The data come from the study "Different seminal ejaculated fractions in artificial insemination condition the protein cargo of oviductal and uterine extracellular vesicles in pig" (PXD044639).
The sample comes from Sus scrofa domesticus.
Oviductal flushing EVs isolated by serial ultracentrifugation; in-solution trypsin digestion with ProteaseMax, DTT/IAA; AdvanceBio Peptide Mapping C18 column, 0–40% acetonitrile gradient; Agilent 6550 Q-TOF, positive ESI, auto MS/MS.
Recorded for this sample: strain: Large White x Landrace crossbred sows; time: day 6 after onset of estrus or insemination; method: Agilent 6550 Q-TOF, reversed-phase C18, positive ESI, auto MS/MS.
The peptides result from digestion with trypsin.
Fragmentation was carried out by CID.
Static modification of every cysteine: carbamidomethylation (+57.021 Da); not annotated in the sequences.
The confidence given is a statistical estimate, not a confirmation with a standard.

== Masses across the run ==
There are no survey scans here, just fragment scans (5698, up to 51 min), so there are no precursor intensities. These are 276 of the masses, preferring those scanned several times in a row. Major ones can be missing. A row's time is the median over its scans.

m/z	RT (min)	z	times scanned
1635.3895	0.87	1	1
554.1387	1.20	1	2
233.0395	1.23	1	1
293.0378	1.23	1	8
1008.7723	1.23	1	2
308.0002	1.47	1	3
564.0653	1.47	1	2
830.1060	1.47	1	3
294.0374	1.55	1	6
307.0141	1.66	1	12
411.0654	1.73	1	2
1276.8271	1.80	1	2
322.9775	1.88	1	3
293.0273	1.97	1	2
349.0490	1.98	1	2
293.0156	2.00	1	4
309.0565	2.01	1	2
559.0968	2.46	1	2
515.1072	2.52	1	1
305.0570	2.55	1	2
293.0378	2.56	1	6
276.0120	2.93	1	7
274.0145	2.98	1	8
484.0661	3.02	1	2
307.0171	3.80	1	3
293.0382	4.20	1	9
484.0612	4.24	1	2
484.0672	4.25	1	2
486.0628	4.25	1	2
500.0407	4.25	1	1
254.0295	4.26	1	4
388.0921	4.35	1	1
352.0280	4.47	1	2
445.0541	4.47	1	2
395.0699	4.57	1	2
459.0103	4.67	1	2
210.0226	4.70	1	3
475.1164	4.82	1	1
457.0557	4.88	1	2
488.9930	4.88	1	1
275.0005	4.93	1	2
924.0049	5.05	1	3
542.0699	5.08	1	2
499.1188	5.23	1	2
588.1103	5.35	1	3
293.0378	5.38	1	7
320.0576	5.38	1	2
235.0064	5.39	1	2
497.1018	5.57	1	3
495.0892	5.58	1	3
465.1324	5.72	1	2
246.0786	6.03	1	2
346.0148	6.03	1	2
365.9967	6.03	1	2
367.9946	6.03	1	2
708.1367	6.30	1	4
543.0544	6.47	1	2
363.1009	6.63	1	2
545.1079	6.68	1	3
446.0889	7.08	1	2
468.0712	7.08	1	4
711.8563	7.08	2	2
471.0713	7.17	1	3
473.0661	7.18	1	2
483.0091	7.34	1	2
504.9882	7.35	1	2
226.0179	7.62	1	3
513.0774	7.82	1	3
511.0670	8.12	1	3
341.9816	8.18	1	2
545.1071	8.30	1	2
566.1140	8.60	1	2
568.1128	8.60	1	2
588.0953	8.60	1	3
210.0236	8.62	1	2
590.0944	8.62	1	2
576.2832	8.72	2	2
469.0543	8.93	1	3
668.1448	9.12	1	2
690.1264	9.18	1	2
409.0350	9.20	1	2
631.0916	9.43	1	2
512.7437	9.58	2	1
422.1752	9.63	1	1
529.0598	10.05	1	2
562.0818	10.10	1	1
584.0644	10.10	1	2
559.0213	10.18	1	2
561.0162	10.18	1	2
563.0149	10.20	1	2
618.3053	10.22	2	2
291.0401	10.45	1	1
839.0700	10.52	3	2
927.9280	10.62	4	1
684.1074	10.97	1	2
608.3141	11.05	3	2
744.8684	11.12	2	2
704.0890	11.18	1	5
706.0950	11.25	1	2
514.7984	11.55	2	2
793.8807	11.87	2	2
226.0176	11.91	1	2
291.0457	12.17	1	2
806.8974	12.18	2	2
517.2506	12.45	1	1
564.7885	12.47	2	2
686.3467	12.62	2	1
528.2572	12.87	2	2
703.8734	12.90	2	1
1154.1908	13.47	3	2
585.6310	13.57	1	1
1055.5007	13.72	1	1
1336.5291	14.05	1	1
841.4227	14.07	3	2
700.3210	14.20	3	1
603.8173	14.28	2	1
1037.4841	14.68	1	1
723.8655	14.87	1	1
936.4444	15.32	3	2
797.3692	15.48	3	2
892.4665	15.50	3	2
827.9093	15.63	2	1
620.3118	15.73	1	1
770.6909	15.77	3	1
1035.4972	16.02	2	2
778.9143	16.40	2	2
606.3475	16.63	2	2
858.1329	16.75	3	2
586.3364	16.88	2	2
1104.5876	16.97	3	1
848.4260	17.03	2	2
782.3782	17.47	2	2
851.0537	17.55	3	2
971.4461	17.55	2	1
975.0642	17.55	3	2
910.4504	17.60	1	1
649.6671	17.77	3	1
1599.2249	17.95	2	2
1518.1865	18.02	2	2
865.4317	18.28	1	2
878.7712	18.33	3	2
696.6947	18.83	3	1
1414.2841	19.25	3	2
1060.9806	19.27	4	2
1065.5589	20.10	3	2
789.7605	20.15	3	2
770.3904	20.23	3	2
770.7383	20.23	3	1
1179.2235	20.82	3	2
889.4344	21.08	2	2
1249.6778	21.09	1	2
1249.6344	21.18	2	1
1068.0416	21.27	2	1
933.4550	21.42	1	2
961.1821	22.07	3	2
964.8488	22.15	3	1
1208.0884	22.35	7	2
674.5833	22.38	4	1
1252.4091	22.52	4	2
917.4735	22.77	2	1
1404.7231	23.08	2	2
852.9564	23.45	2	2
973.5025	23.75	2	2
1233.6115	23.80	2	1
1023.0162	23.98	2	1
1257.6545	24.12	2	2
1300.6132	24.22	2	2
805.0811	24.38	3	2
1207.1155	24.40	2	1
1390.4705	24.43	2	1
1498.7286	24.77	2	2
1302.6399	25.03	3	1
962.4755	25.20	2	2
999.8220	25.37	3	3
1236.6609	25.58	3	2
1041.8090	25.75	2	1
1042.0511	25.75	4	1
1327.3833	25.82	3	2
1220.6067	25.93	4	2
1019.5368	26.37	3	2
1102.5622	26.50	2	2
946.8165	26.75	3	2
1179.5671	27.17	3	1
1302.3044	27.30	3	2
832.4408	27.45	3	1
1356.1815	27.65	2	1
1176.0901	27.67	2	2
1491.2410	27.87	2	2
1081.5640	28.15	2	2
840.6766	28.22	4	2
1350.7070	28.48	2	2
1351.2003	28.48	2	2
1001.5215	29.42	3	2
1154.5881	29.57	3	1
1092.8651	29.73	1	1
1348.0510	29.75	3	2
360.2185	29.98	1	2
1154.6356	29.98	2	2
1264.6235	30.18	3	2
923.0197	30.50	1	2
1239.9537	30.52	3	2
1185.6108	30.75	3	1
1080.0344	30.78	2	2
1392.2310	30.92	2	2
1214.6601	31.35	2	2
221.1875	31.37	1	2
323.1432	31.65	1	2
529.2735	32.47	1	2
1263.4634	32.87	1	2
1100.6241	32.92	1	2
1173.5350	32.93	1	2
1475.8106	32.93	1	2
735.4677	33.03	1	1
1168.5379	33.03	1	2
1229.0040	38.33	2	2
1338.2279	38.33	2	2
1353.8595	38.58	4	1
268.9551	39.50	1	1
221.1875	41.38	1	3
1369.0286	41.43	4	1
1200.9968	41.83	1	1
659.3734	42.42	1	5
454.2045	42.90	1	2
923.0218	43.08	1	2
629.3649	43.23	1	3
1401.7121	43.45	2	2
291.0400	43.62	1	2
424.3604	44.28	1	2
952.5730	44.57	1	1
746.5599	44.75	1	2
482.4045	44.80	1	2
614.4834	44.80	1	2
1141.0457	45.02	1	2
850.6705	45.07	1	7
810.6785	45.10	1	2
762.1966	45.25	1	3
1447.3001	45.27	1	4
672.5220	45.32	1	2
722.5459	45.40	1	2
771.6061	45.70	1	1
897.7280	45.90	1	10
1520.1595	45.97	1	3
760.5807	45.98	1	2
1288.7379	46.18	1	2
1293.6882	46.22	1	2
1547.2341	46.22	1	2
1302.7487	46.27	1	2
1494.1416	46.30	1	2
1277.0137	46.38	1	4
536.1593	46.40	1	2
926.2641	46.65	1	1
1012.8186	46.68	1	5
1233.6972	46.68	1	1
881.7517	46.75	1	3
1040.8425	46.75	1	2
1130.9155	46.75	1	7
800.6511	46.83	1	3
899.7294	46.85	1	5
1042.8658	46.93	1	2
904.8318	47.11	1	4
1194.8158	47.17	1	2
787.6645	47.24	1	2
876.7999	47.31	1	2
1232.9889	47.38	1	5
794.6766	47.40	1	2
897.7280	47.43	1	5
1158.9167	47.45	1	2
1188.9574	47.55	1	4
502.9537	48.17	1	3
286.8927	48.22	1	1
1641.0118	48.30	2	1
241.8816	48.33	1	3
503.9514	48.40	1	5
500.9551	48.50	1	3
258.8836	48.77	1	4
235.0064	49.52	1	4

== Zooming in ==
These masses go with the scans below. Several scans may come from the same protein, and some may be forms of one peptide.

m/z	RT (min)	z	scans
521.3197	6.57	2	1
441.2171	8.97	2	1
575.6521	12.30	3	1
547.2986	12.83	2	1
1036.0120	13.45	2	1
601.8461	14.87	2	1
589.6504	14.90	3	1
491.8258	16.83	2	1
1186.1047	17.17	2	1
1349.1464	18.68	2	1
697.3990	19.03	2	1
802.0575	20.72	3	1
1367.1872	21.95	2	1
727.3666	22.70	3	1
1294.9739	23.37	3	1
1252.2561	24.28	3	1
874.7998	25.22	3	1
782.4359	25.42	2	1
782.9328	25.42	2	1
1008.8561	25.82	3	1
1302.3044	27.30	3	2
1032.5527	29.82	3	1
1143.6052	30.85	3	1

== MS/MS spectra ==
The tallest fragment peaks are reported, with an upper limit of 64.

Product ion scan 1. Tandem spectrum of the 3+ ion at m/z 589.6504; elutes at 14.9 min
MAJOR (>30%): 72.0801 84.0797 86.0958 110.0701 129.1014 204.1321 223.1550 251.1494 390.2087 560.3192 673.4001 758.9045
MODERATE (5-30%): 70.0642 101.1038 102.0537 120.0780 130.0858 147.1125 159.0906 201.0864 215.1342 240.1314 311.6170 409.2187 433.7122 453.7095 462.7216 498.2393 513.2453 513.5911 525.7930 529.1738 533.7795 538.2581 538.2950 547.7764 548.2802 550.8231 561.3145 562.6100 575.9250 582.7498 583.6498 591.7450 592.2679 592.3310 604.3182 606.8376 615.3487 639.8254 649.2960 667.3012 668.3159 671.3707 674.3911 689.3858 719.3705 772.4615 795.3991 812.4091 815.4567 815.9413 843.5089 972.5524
Leading candidate: HLSAEEKEAVLGLWGK, probability 99%
Ions assigned:
* 72.0801 = imm. V
* 84.0797 = imm. K-NH3
* 86.0958 = imm. L/I
* 102.0537 = imm. E
* 110.0701 = imm. H
* 129.1014 = y1-H2O
* 130.0858 = y1-NH3
* 147.1125 = y1
* 159.0906 = imm. W
* 201.0864 = int AE
* 204.1321 = y2
* 223.1550 = a2
* 251.1494 = b2
* 390.2087 = y3
* 409.2187 = b4
* 462.7216 = b8(2+)
* 498.2393 = b9(2+)
* 538.2581 = b5
* 547.7764 = b10(2+)
* 548.2802 = b10(2+) iso1
* 550.8231 = y10(2+)
* 560.3192 = y5
* 583.6498 = parent-H2O(3+)
* 604.3182 = b11(2+)
* 606.8376 = y11-NH3(2+)
* 615.3487 = y11(2+)
* 649.2960 = b6-H2O
* 667.3012 = b6
* 673.4001 = y6
* 758.9045 = y14(2+)
* 772.4615 = y7
* 795.3991 = b7
* 815.4567 = y15(2+)
* 843.5089 = y8
* 972.5524 = y9

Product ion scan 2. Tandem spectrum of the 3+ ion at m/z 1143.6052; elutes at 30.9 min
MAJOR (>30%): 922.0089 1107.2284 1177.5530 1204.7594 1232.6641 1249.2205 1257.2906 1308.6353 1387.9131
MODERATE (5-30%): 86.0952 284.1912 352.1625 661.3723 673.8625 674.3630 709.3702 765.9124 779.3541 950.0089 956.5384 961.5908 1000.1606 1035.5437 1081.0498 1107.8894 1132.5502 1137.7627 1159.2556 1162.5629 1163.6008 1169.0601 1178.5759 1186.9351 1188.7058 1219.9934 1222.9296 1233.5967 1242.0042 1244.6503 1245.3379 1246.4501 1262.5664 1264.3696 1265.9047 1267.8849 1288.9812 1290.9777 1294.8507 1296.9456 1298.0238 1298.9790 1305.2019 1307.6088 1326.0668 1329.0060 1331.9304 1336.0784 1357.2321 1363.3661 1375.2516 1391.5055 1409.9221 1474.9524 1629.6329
Leading candidate: RDELLAQHAAGALALPALVATLTQVIEETEER, probability 60%
Ions assigned:
* 86.0952 = imm. L/I
* 673.8625 = b13(2+)
* 674.3630 = b13(2+) iso1
* 950.0089 = y17(2+)
* 1132.5502 = y9
* 1233.5967 = y10
* 1357.2321 = y26-H2O(2+)

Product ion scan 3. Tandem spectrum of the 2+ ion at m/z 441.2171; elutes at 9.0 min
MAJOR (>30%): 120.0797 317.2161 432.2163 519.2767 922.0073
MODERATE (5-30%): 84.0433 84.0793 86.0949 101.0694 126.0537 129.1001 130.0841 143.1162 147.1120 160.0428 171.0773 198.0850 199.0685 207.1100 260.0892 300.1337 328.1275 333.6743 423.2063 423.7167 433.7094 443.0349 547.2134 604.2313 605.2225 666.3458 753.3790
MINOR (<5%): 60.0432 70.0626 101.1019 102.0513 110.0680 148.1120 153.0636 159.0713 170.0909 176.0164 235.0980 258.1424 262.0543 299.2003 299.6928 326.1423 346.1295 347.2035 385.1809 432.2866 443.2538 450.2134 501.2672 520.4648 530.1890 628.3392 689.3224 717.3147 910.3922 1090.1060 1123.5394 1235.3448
Leading candidate: QSFSDGLK, probability 99%
Ions assigned:
* 60.0432 = imm. S
* 84.0433 = imm. Q-NH3
* 84.0793 = imm. K-NH3
* 86.0949 = imm. L/I
* 101.0694 = a1
* 120.0797 = imm. F
* 129.1001 = y1-H2O
* 130.0841 = y1-NH3
* 147.1120 = y1
* 198.0850 = b2-H2O
* 199.0685 = b2-NH3
* 260.0892 = int SDG
* 317.2161 = y3
* 333.6743 = y6(2+)
* 432.2163 = parent-H2O(2+)
* 501.2672 = y5-H2O
* 519.2767 = y5
* 547.2134 = b5-H2O
* 604.2313 = b6-H2O
* 605.2225 = b6-NH3
* 666.3458 = y6
* 717.3147 = b7-H2O
* 753.3790 = y7

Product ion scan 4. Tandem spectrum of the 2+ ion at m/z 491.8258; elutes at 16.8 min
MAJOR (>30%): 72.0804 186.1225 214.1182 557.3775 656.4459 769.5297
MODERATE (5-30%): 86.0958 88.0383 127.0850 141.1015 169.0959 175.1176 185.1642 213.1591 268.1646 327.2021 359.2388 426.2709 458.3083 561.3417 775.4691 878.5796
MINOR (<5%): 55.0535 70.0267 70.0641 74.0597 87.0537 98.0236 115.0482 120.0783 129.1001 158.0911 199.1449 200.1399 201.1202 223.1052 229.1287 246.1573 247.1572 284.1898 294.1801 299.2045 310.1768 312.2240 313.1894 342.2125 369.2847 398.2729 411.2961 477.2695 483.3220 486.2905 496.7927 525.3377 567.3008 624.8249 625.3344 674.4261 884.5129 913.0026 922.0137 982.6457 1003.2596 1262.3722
Leading candidate: NVIVVVLAR, probability 80%; NVLVVVLAR, probability 15%
Leucine and isoleucine cannot be told apart here.
Ions assigned under the best match:
* 72.0804 = imm. V
* 86.0958 = imm. L/I
* 87.0537 = a1
* 158.0911 = y1-NH3
* 175.1176 = y1
* 185.1642 = int VI-CO
* 186.1225 = a2
* 199.1449 = int VV
* 213.1591 = int VI
* 214.1182 = b2
* 229.1287 = y2-NH3
* 246.1573 = y2
* 299.2045 = a3
* 310.1768 = b3-NH3
* 327.2021 = b3
* 342.2125 = y3-NH3
* 359.2388 = y3
* 398.2729 = a4
* 411.2961 = int VIVV
* 426.2709 = b4
* 458.3083 = y4
* 525.3377 = b5
* 557.3775 = y5
* 656.4459 = y6
* 769.5297 = y7
* 982.6457 = parent

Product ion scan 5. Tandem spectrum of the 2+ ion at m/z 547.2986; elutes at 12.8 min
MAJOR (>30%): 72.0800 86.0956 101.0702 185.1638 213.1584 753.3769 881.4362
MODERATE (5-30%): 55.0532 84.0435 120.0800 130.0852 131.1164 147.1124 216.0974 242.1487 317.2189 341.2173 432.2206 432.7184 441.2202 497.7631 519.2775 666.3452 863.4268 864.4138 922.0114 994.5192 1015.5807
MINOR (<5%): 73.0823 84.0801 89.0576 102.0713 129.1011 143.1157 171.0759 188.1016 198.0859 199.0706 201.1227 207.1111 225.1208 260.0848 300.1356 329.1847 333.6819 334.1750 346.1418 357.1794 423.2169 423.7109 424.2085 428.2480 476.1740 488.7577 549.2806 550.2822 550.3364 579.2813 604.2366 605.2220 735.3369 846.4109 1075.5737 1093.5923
Against scan 3, the neutral mass is about 212.16 Da heavier. The peaks in common include scan 3's y1, y3, y5, y6 and y7.
Leading candidate: VLQSFSDGLK, probability 99%
Ions assigned:
* 72.0800 = imm. V
* 73.0823 = imm. V iso1
* 84.0435 = imm. Q-NH3
* 84.0801 = imm. K-NH3
* 86.0956 = imm. L/I
* 101.0702 = imm. Q
* 120.0800 = imm. F
* 129.1011 = y1-H2O
* 130.0852 = y1-NH3
* 147.1124 = y1
* 185.1638 = a2
* 188.1016 = int QS-CO
* 198.0859 = int QS-H2O
* 213.1584 = b2
* 216.0974 = int QS
* 242.1487 = int LQ
* 317.2189 = y3
* 341.2173 = b3
* 428.2480 = b4
* 432.2206 = y8-H2O(2+)
* 432.7184 = y8-H2O(2+) iso1
* 441.2202 = y8(2+)
* 488.7577 = y9-H2O(2+)
* 497.7631 = y9(2+)
* 519.2775 = y5
* 666.3452 = y6
* 753.3769 = y7
* 863.4268 = y8-H2O
* 864.4138 = y8-NH3
* 881.4362 = y8
* 994.5192 = y9
* 1093.5923 = parent

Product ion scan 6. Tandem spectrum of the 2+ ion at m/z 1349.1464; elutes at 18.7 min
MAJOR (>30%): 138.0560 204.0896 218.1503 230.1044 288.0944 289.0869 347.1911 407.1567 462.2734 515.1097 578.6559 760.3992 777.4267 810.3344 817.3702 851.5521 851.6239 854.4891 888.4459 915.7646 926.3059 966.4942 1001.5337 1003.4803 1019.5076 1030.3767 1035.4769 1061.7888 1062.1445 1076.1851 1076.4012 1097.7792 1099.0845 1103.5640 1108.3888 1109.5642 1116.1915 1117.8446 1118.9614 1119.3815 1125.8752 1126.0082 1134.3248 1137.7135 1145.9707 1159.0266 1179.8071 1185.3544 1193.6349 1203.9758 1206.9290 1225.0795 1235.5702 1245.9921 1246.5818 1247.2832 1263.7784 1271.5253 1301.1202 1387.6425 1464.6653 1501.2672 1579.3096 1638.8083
Leading candidate: SPDVGLYGVIPECGQTYQSDLAEAK, probability 60%; PCPVDGRAPPTARPASWGFAGNMER, probability 5%
The fragments do not clearly separate these candidates.
Ions assigned under the best match:
* 218.1503 = y2
* 347.1911 = y3
* 888.4459 = b9
* 1001.5337 = b10
* 1235.5702 = y11-H2O
* 1387.6425 = b13

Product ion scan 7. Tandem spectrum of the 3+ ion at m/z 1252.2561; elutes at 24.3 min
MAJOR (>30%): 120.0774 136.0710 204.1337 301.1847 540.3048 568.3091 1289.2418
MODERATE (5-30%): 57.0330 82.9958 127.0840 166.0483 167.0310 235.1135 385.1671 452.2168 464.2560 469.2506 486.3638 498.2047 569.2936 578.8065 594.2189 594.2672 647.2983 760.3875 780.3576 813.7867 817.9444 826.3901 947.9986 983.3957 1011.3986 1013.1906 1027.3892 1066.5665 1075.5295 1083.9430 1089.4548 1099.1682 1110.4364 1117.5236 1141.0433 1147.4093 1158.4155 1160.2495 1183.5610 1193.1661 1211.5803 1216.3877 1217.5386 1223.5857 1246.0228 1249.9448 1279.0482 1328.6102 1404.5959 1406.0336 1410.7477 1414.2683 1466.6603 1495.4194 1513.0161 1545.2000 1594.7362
Leading candidate: NPSGLVPVLENSQGQLIYESAITCEYLDEAYPGK, probability 60%
Ions assigned:
* 204.1337 = y2
* 301.1847 = y3
* 452.2168 = b5-NH3
* 464.2560 = y4
* 568.3091 = b6
* 647.2983 = y6-NH3

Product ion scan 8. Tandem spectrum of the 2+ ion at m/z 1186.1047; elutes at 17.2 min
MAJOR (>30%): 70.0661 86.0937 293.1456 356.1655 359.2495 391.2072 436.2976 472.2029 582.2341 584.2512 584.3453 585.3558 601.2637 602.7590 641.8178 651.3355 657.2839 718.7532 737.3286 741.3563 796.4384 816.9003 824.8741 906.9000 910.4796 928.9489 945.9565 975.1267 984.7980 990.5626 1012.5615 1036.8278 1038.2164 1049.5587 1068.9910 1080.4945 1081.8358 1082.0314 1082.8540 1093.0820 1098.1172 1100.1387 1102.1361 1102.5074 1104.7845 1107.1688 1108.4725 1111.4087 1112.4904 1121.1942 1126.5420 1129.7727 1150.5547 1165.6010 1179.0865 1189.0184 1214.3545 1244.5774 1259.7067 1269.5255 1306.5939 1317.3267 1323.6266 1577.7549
Leading candidate: AGAEAEAGAGAGAGAPLPGVPDPGAALR, probability 60%
Ions assigned:
* 70.0661 = imm. P
* 86.0937 = imm. L/I
* 584.3453 = y6
* 657.2839 = b8
* 796.4384 = y8
* 1049.5587 = y11
* 1112.4904 = b15
* 1259.7067 = y13

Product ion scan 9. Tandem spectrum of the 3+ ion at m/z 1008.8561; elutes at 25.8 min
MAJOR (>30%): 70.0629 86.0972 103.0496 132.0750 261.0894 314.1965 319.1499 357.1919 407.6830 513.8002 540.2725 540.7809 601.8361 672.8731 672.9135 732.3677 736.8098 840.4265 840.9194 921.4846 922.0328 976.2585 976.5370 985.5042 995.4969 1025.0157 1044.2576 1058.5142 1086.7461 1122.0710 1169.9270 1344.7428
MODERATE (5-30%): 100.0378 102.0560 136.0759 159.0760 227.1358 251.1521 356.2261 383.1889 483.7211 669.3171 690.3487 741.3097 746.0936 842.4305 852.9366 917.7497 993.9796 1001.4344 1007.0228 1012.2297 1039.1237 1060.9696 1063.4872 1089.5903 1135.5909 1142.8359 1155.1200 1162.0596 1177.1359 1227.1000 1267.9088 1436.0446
Leading candidate: none found

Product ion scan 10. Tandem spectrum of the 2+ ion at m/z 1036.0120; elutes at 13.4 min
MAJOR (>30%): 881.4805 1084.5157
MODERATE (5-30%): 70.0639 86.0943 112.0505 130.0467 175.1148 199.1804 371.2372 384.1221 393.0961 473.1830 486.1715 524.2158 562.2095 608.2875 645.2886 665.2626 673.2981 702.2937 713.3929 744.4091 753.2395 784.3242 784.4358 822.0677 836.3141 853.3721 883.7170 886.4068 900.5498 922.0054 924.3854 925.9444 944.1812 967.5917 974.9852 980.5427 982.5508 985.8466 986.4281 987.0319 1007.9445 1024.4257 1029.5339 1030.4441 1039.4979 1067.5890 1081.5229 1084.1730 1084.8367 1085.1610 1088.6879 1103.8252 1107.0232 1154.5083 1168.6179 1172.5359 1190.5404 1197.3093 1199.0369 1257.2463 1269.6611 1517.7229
Leading candidate: LLEDDSETTSVPAPSSAPVR, probability 90%
Ions assigned:
* 70.0639 = imm. P
* 86.0943 = imm. L/I
* 175.1148 = y1
* 199.1804 = a2
* 371.2372 = y3
* 473.1830 = int LEDD
* 673.2981 = b6
* 713.3929 = y7
* 784.3242 = b7-H2O
* 784.4358 = y8
* 881.4805 = y9
* 980.5427 = y10
* 986.4281 = b9-H2O
* 1067.5890 = y11
* 1168.6179 = y12
* 1172.5359 = b11-H2O
* 1190.5404 = b11
* 1269.6611 = y13

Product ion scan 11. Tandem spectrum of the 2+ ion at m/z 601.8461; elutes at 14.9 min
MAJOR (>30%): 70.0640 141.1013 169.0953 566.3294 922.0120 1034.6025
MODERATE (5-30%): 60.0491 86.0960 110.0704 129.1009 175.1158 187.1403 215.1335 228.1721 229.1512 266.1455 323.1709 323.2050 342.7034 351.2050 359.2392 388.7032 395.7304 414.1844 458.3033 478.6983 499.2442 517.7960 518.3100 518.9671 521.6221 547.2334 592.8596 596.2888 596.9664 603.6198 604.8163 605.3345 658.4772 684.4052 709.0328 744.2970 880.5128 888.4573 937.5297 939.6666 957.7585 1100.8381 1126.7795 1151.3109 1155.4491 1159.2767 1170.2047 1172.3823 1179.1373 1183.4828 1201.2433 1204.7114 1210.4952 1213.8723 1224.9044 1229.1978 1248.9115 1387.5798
Leading candidate: APPGPVPEGLIR, probability 99%
Ions assigned:
* 70.0640 = imm. P
* 86.0960 = imm. L/I
* 141.1013 = a2
* 169.0953 = b2
* 175.1158 = y1
* 266.1455 = b3
* 323.1709 = b4
* 342.7034 = y6(2+)
* 458.3033 = y4
* 517.7960 = y10(2+)
* 566.3294 = y11(2+)
* 684.4052 = y6
* 880.5128 = y8
* 937.5297 = y9
* 1034.6025 = y10

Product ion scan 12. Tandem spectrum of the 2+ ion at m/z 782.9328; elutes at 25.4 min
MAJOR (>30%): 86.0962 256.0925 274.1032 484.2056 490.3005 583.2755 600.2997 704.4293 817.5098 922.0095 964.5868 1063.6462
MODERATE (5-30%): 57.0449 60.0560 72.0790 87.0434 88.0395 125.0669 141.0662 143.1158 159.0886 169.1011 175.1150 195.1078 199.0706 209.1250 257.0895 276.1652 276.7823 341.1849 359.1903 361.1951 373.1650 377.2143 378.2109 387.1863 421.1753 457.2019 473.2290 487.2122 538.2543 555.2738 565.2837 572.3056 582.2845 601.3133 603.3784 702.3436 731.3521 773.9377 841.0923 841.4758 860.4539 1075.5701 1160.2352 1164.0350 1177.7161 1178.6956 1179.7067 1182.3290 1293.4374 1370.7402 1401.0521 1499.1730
Leading candidate: GTDLNVFITILTTR as its M+1 isotope, probability 80%; GTDLN[+0.9840]VFITILTTR, probability 5%
Deamidation and a 13C precursor both add about 1 Da.
Ions assigned under the best match:
* 72.0790 = imm. V
* 86.0962 = imm. L/I
* 88.0395 = imm. D
* 141.0662 = b2-H2O
* 256.0925 = b3-H2O
* 274.1032 = b3
* 276.1652 = y2
* 359.1903 = a4
* 377.2143 = y3
* 387.1863 = b4
* 484.2056 = b5-NH3
* 490.3005 = y4
* 572.3056 = a6
* 582.2845 = b6-H2O
* 583.2755 = b6-NH3
* 600.2997 = b6
* 603.3784 = y5
* 704.4293 = y6
* 773.9377 = parent-NH3(2+)
* 817.5098 = y7
* 860.4539 = b8
* 964.5868 = y8
* 1063.6462 = y9
* 1177.7161 = y10

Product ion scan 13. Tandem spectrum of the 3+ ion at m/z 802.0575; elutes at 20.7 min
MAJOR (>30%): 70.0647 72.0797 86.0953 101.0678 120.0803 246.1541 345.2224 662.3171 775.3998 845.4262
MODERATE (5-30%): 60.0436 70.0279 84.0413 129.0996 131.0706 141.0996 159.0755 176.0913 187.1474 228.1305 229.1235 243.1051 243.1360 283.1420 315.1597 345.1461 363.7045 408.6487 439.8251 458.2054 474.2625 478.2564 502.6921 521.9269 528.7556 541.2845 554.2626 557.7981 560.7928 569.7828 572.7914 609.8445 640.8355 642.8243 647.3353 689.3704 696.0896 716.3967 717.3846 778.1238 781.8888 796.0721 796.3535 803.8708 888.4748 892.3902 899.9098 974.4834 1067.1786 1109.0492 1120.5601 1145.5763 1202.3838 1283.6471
Leading candidate: FVHLLDQ[+0.9840]SDLDFQEELEVAR, probability 20%; FVHLLDQSDLDFQEELEVAR as its M+1 isotope, probability 20%; FVHLLDQSDLDFQ[+0.9840]EELEVAR, probability 5%
Ions assigned under the best match:
* 60.0436 = imm. S
* 72.0797 = imm. V
* 86.0953 = imm. L/I
* 120.0803 = imm. F
* 229.1235 = y4-NH3(2+)
* 246.1541 = y2
* 345.2224 = y3
* 474.2625 = y4
* 528.7556 = b9(2+)
* 560.7928 = y9(2+)
* 716.3967 = y6
* 796.0721 = parent-H2O(3+)
* 845.4262 = y7
* 1120.5601 = y9

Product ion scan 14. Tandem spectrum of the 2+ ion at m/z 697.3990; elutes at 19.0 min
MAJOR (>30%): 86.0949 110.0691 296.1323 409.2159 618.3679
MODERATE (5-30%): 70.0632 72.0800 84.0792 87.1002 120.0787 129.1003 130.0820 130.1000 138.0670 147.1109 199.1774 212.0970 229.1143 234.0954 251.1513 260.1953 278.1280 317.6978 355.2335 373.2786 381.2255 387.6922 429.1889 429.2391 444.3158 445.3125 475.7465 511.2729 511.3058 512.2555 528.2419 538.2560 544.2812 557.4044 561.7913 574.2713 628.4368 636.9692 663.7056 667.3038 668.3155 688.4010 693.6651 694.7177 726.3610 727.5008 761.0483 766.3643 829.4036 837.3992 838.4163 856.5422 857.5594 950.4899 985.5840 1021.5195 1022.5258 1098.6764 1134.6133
Leading candidate: TGHLEEVALALLK, probability 99%
Ions assigned:
* 72.0800 = imm. V
* 84.0792 = imm. K-NH3
* 86.0949 = imm. L/I
* 110.0691 = imm. H
* 129.1003 = y1-H2O
* 147.1109 = y1
* 229.1143 = int EV
* 260.1953 = y2
* 278.1280 = b3-H2O
* 296.1323 = b3
* 355.2335 = int VALA
* 373.2786 = y3
* 409.2159 = b4
* 444.3158 = y4
* 475.7465 = b9(2+)
* 511.2729 = b10(2+)
* 538.2560 = b5
* 557.4044 = y5
* 618.3679 = y11(2+)
* 628.4368 = y6
* 667.3038 = b6
* 688.4010 = parent-H2O(2+)
* 727.5008 = y7
* 766.3643 = b7
* 837.3992 = b8
* 856.5422 = y8
* 950.4899 = b9
* 985.5840 = y9
* 1021.5195 = b10
* 1022.5258 = b10 iso1
* 1098.6764 = y10
* 1134.6133 = b11

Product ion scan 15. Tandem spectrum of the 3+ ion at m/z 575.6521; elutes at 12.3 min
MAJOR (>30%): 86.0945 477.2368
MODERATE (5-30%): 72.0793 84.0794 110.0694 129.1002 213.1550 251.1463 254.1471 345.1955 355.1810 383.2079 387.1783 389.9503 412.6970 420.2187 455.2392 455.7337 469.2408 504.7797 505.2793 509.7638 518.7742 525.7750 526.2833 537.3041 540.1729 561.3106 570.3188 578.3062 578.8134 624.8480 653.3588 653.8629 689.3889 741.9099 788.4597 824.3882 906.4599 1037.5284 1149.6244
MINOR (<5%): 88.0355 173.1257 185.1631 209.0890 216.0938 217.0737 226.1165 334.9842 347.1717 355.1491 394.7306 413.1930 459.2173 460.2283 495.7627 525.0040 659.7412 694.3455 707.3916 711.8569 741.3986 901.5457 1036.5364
Leading candidate: AIYEVLFREGVMVAK, probability 70%
Ions assigned:
* 72.0793 = imm. V
* 84.0794 = imm. K-NH3
* 86.0945 = imm. L/I
* 129.1002 = y1-H2O
* 459.2173 = b4-H2O
* 477.2368 = b4
* 518.7742 = y9(2+)
* 561.3106 = b9(2+)
* 624.8480 = y11(2+)
* 689.3889 = b6
* 1036.5364 = y9
* 1149.6244 = y10

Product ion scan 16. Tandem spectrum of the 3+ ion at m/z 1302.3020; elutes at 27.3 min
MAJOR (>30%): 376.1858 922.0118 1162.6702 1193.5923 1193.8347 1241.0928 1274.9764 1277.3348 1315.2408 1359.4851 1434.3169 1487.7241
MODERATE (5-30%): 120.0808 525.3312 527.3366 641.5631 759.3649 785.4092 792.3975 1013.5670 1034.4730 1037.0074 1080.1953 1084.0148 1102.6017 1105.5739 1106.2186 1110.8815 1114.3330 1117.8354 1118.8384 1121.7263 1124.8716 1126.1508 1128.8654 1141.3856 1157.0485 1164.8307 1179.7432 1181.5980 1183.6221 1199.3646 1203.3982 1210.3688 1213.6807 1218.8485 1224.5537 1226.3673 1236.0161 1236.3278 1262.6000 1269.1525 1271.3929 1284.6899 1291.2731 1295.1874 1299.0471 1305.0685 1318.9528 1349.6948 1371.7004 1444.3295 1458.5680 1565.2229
Leading candidate: FLDLTDAIEEGTLDAIDHSDFQDTDIPYEVPLPAK as its M+1 isotope, probability 15%; FLDLTDAIEEGTLDAIDHSDFQ[+0.9840]DTDIPYEVPLPAK, probability 10%
Deamidation and a 13C precursor both add about 1 Da.
Ions assigned under the best match:
* 120.0808 = imm. F
* 376.1858 = b3
* 525.3312 = y5
* 1013.5670 = y9

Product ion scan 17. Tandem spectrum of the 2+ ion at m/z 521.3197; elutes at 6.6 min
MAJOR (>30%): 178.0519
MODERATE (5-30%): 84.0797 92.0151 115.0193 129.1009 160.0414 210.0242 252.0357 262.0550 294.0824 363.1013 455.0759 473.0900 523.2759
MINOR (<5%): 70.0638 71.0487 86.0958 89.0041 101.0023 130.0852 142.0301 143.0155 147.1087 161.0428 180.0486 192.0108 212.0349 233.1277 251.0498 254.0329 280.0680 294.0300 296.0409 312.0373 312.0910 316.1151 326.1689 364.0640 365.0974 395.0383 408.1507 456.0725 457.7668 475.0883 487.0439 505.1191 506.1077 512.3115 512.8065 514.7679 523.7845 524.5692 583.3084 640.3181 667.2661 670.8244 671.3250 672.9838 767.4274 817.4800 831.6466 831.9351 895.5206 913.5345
Leading candidate: KPLDEALKK, probability 50%
Ions assigned:
* 70.0638 = imm. P
* 84.0797 = imm. K-NH3
* 86.0958 = imm. L/I
* 129.1009 = y1-H2O
* 130.0852 = y1-NH3
* 512.3115 = parent-H2O(2+)
* 512.8065 = parent-NH3(2+)
* 583.3084 = b5
* 767.4274 = b7
* 895.5206 = b8
* 913.5345 = y8

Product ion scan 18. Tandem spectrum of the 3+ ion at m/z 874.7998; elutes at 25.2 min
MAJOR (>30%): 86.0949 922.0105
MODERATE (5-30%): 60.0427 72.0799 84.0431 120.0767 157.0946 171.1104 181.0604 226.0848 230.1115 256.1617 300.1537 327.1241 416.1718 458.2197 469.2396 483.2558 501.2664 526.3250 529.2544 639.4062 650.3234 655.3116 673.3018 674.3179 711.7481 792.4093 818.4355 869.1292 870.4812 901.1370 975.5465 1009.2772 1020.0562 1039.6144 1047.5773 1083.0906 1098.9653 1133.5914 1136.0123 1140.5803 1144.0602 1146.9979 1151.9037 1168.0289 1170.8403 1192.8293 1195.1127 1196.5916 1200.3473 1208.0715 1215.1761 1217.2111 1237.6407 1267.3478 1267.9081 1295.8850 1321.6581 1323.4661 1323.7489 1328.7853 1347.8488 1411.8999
Leading candidate: IGESAAGSPVSTELGQVLIEISSIHK, probability 90%
Ions assigned:
* 60.0427 = imm. S
* 72.0799 = imm. V
* 84.0431 = imm. E-H2O
* 86.0949 = imm. L/I
* 171.1104 = b2
* 230.1115 = int SAA
* 300.1537 = b3
* 458.2197 = b5
* 501.2664 = a6
* 529.2544 = b6
* 655.3116 = b8-H2O
* 673.3018 = b8
* 869.1292 = parent-NH3(3+)
* 975.5465 = y18(2+)
* 1039.6144 = y9
* 1047.5773 = y20(2+)
* 1083.0906 = y21(2+)
* 1323.7489 = y12

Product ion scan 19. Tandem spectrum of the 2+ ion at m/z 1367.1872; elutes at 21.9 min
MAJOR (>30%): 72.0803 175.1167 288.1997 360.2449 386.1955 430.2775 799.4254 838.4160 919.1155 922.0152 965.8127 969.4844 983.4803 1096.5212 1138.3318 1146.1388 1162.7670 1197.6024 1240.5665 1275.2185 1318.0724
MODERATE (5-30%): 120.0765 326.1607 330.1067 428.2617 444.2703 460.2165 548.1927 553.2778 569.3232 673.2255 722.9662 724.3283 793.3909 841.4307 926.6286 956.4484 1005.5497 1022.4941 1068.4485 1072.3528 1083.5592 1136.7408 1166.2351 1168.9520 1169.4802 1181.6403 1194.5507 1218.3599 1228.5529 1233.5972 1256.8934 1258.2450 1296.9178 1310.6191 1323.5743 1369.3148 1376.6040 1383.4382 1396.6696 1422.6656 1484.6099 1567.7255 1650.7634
Leading candidate: VVLDGEEVQIDILDTAGQEDYAAIR as its M+1 isotope, probability 45%
Ions assigned:
* 72.0803 = imm. V
* 175.1167 = y1
* 288.1997 = y2
* 430.2775 = y4
* 841.4307 = b8
* 969.4844 = b9
* 1022.4941 = y9
* 1197.6024 = b11
* 1422.6656 = y13

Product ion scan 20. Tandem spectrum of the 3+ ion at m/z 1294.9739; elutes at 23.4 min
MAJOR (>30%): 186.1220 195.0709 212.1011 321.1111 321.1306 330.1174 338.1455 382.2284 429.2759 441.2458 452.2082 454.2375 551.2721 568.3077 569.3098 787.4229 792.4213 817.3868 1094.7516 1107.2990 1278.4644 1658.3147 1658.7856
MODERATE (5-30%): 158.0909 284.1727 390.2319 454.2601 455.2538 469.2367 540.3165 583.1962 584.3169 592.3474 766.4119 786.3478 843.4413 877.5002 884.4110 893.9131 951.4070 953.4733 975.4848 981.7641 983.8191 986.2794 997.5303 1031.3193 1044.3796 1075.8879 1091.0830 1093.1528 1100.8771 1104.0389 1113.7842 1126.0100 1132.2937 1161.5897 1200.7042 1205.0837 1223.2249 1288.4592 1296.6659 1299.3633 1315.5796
Leading candidate: NPSGLVPVLENSQGQLIYESAITCEYLDEAYPGKK, probability 60%
Ions assigned:
* 212.1011 = b2
* 338.1455 = b4-H2O
* 429.2759 = y4
* 441.2458 = a5
* 452.2082 = b5-NH3
* 454.2375 = y8(2+)
* 469.2367 = b5
* 551.2721 = b6-NH3
* 568.3077 = b6
* 592.3474 = y5
* 792.4213 = y7
* 877.5002 = b9
* 1658.3147 = y29(2+)

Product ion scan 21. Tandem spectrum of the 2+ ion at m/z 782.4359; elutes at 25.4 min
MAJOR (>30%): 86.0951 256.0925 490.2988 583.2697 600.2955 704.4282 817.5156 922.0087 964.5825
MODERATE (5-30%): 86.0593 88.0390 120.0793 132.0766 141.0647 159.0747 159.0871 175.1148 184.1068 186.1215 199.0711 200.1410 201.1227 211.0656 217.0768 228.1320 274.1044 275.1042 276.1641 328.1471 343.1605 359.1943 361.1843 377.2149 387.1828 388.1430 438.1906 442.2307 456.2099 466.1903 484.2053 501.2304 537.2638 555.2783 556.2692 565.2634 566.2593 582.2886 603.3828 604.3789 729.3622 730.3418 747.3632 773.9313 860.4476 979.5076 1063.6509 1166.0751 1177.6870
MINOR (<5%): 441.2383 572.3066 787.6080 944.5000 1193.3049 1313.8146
Leading candidate: GTDLNVFITILTTR, probability 99%
Ions assigned:
* 86.0951 = imm. L/I
* 88.0390 = imm. D
* 120.0793 = imm. F
* 141.0647 = b2-H2O
* 159.0747 = b2
* 200.1410 = int LN-CO
* 228.1320 = int LN
* 256.0925 = b3-H2O
* 274.1044 = b3
* 276.1641 = y2
* 343.1605 = int DLN
* 359.1943 = a4
* 361.1843 = int NVF
* 377.2149 = y3
* 387.1828 = b4
* 442.2307 = int DLNV
* 484.2053 = b5-NH3
* 490.2988 = y4
* 501.2304 = b5
* 572.3066 = a6
* 582.2886 = b6-H2O
* 583.2697 = b6-NH3
* 600.2955 = b6
* 603.3828 = y5
* 704.4282 = y6
* 729.3622 = b7-H2O
* 730.3418 = b7-NH3
* 747.3632 = b7
* 773.9313 = parent-NH3(2+)
* 817.5156 = y7
* 860.4476 = b8
* 964.5825 = y8
* 1063.6509 = y9
* 1177.6870 = y10

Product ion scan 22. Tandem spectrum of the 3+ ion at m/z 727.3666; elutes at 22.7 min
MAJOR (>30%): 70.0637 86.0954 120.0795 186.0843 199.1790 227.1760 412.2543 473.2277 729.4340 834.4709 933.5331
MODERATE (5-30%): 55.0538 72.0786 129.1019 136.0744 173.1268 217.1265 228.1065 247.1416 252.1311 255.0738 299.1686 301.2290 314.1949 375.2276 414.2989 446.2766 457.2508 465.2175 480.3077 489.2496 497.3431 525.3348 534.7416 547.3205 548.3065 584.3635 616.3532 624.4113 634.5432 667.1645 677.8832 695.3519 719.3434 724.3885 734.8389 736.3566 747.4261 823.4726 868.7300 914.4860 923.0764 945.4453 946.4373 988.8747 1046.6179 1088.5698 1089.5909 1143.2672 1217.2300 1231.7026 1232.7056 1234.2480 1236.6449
Leading candidate: ILFSHLVDYFPEFDGPQR, probability 90%
Ions assigned:
* 70.0637 = imm. P
* 72.0786 = imm. V
* 86.0954 = imm. L/I
* 120.0795 = imm. F
* 136.0744 = imm. Y
* 199.1790 = a2
* 227.1760 = b2
* 457.2508 = y4
* 473.2277 = y8(2+)
* 719.3434 = y6
* 945.4453 = y8
* 1088.5698 = b9

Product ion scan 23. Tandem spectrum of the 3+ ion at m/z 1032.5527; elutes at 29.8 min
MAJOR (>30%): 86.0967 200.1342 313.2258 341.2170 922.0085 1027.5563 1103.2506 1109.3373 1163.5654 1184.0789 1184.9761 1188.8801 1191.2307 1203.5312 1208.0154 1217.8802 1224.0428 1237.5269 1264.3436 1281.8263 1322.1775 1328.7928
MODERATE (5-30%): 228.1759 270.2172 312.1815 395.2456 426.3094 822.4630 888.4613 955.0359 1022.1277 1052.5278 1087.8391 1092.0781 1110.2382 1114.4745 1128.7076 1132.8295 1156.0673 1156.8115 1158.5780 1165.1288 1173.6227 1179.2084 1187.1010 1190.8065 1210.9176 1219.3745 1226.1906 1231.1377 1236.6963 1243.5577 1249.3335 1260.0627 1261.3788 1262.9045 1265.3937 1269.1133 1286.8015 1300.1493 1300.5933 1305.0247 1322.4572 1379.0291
Leading candidate: IGGILANELSVDEAALHAAVIAINEAIDHR, probability 60%
Ions assigned:
* 86.0967 = imm. L/I
* 312.1815 = y2
* 313.2258 = a4
* 341.2170 = b4

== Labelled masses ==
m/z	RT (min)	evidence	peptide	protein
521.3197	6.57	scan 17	KPLDEALKK (uncertain)	ANXA1, if the peptide is right
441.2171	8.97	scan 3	QSFSDGLK	HBB (or a close relative)
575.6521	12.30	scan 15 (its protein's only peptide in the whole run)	AIYEVLFREGVMVAK (uncertain)	Plectin (A0A8D0NIC9), if the peptide is right (rests on one peptide)
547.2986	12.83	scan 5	VLQSFSDGLK	HBB (or a close relative)
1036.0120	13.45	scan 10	LLEDDSETTSVPAPSSAPVR	BAIAP2L1
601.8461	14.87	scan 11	APPGPVPEGLIR	GSTO1
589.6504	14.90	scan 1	HLSAEEKEAVLGLWGK	HBB (or a close relative)
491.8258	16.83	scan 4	NVIVVVLAR (I or L uncertain)	HBB (or a close relative)
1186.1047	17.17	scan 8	AGAEAEAGAGAGAGAPLPGVPDPGAALR (uncertain)	Epiplakin (A0A8D0NKH7), if the peptide is right
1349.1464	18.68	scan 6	SPDVGLYGVIPECGQTYQSDLAEAK (uncertain)	ZNF774, if the peptide is right
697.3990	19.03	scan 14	TGHLEEVALALLK	ANXA1
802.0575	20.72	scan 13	FVHLLDQ[+0.9840]SDLDFQEELEVAR (only a guess)	IQGAP2, if the peptide is right
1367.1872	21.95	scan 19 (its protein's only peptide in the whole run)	VVLDGEEVQIDILDTAGQEDYAAIR as its M+1 isotope (only a guess)	RALA, if the peptide is right (rests on one peptide)
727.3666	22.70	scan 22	ILFSHLVDYFPEFDGPQR	GNA11
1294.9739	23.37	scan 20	NPSGLVPVLENSQGQLIYESAITCEYLDEAYPGKK (uncertain)	GSTO1, if the peptide is right
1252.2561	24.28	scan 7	NPSGLVPVLENSQGQLIYESAITCEYLDEAYPGK (uncertain)	GSTO1, if the peptide is right
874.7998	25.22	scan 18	IGESAAGSPVSTELGQVLIEISSIHK	BAIAP2L1
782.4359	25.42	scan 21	GTDLNVFITILTTR	ANXA1
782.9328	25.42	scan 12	GTDLNVFITILTTR as its M+1 isotope (uncertain)	ANXA1
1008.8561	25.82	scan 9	unknown	-
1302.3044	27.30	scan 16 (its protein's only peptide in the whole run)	FLDLTDAIEEGTLDAIDHSDFQDTDIPYEVPLPAK as its M+1 isotope (only a guess)	Intraflagellar transport protein 172 homolog (A0A8D1XEZ9), if the peptide is right (rests on one peptide)
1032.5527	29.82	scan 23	IGGILANELSVDEAALHAAVIAINEAIDHR (uncertain)	ZNF774, if the peptide is right
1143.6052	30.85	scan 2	RDELLAQHAAGALALPALVATLTQVIEETEER (uncertain)	Epiplakin (A0A8D0NKH7), if the peptide is right

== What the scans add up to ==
- Scans 1, 3, 4 and 5: 4 peptides of Hemoglobin subunit beta (HBB, P02067). These scans cover residues 3-18, 68-77 and 109-117 of its 147 residues.
- Scans 10 and 18: 2 peptides of BAR/IMD domain-containing adapter protein 2-like 1 (BAIAP2L1, A0A8D1JGT7). These scans cover residues 88-113 and 429-448 of its 539 residues.
- Scans 12, 14 and 21: 2 peptides of Annexin A1 (ANXA1, P19619). These scans cover residues 101-113 and 215-228 of its 346 residues. Scan 17 may belong here too.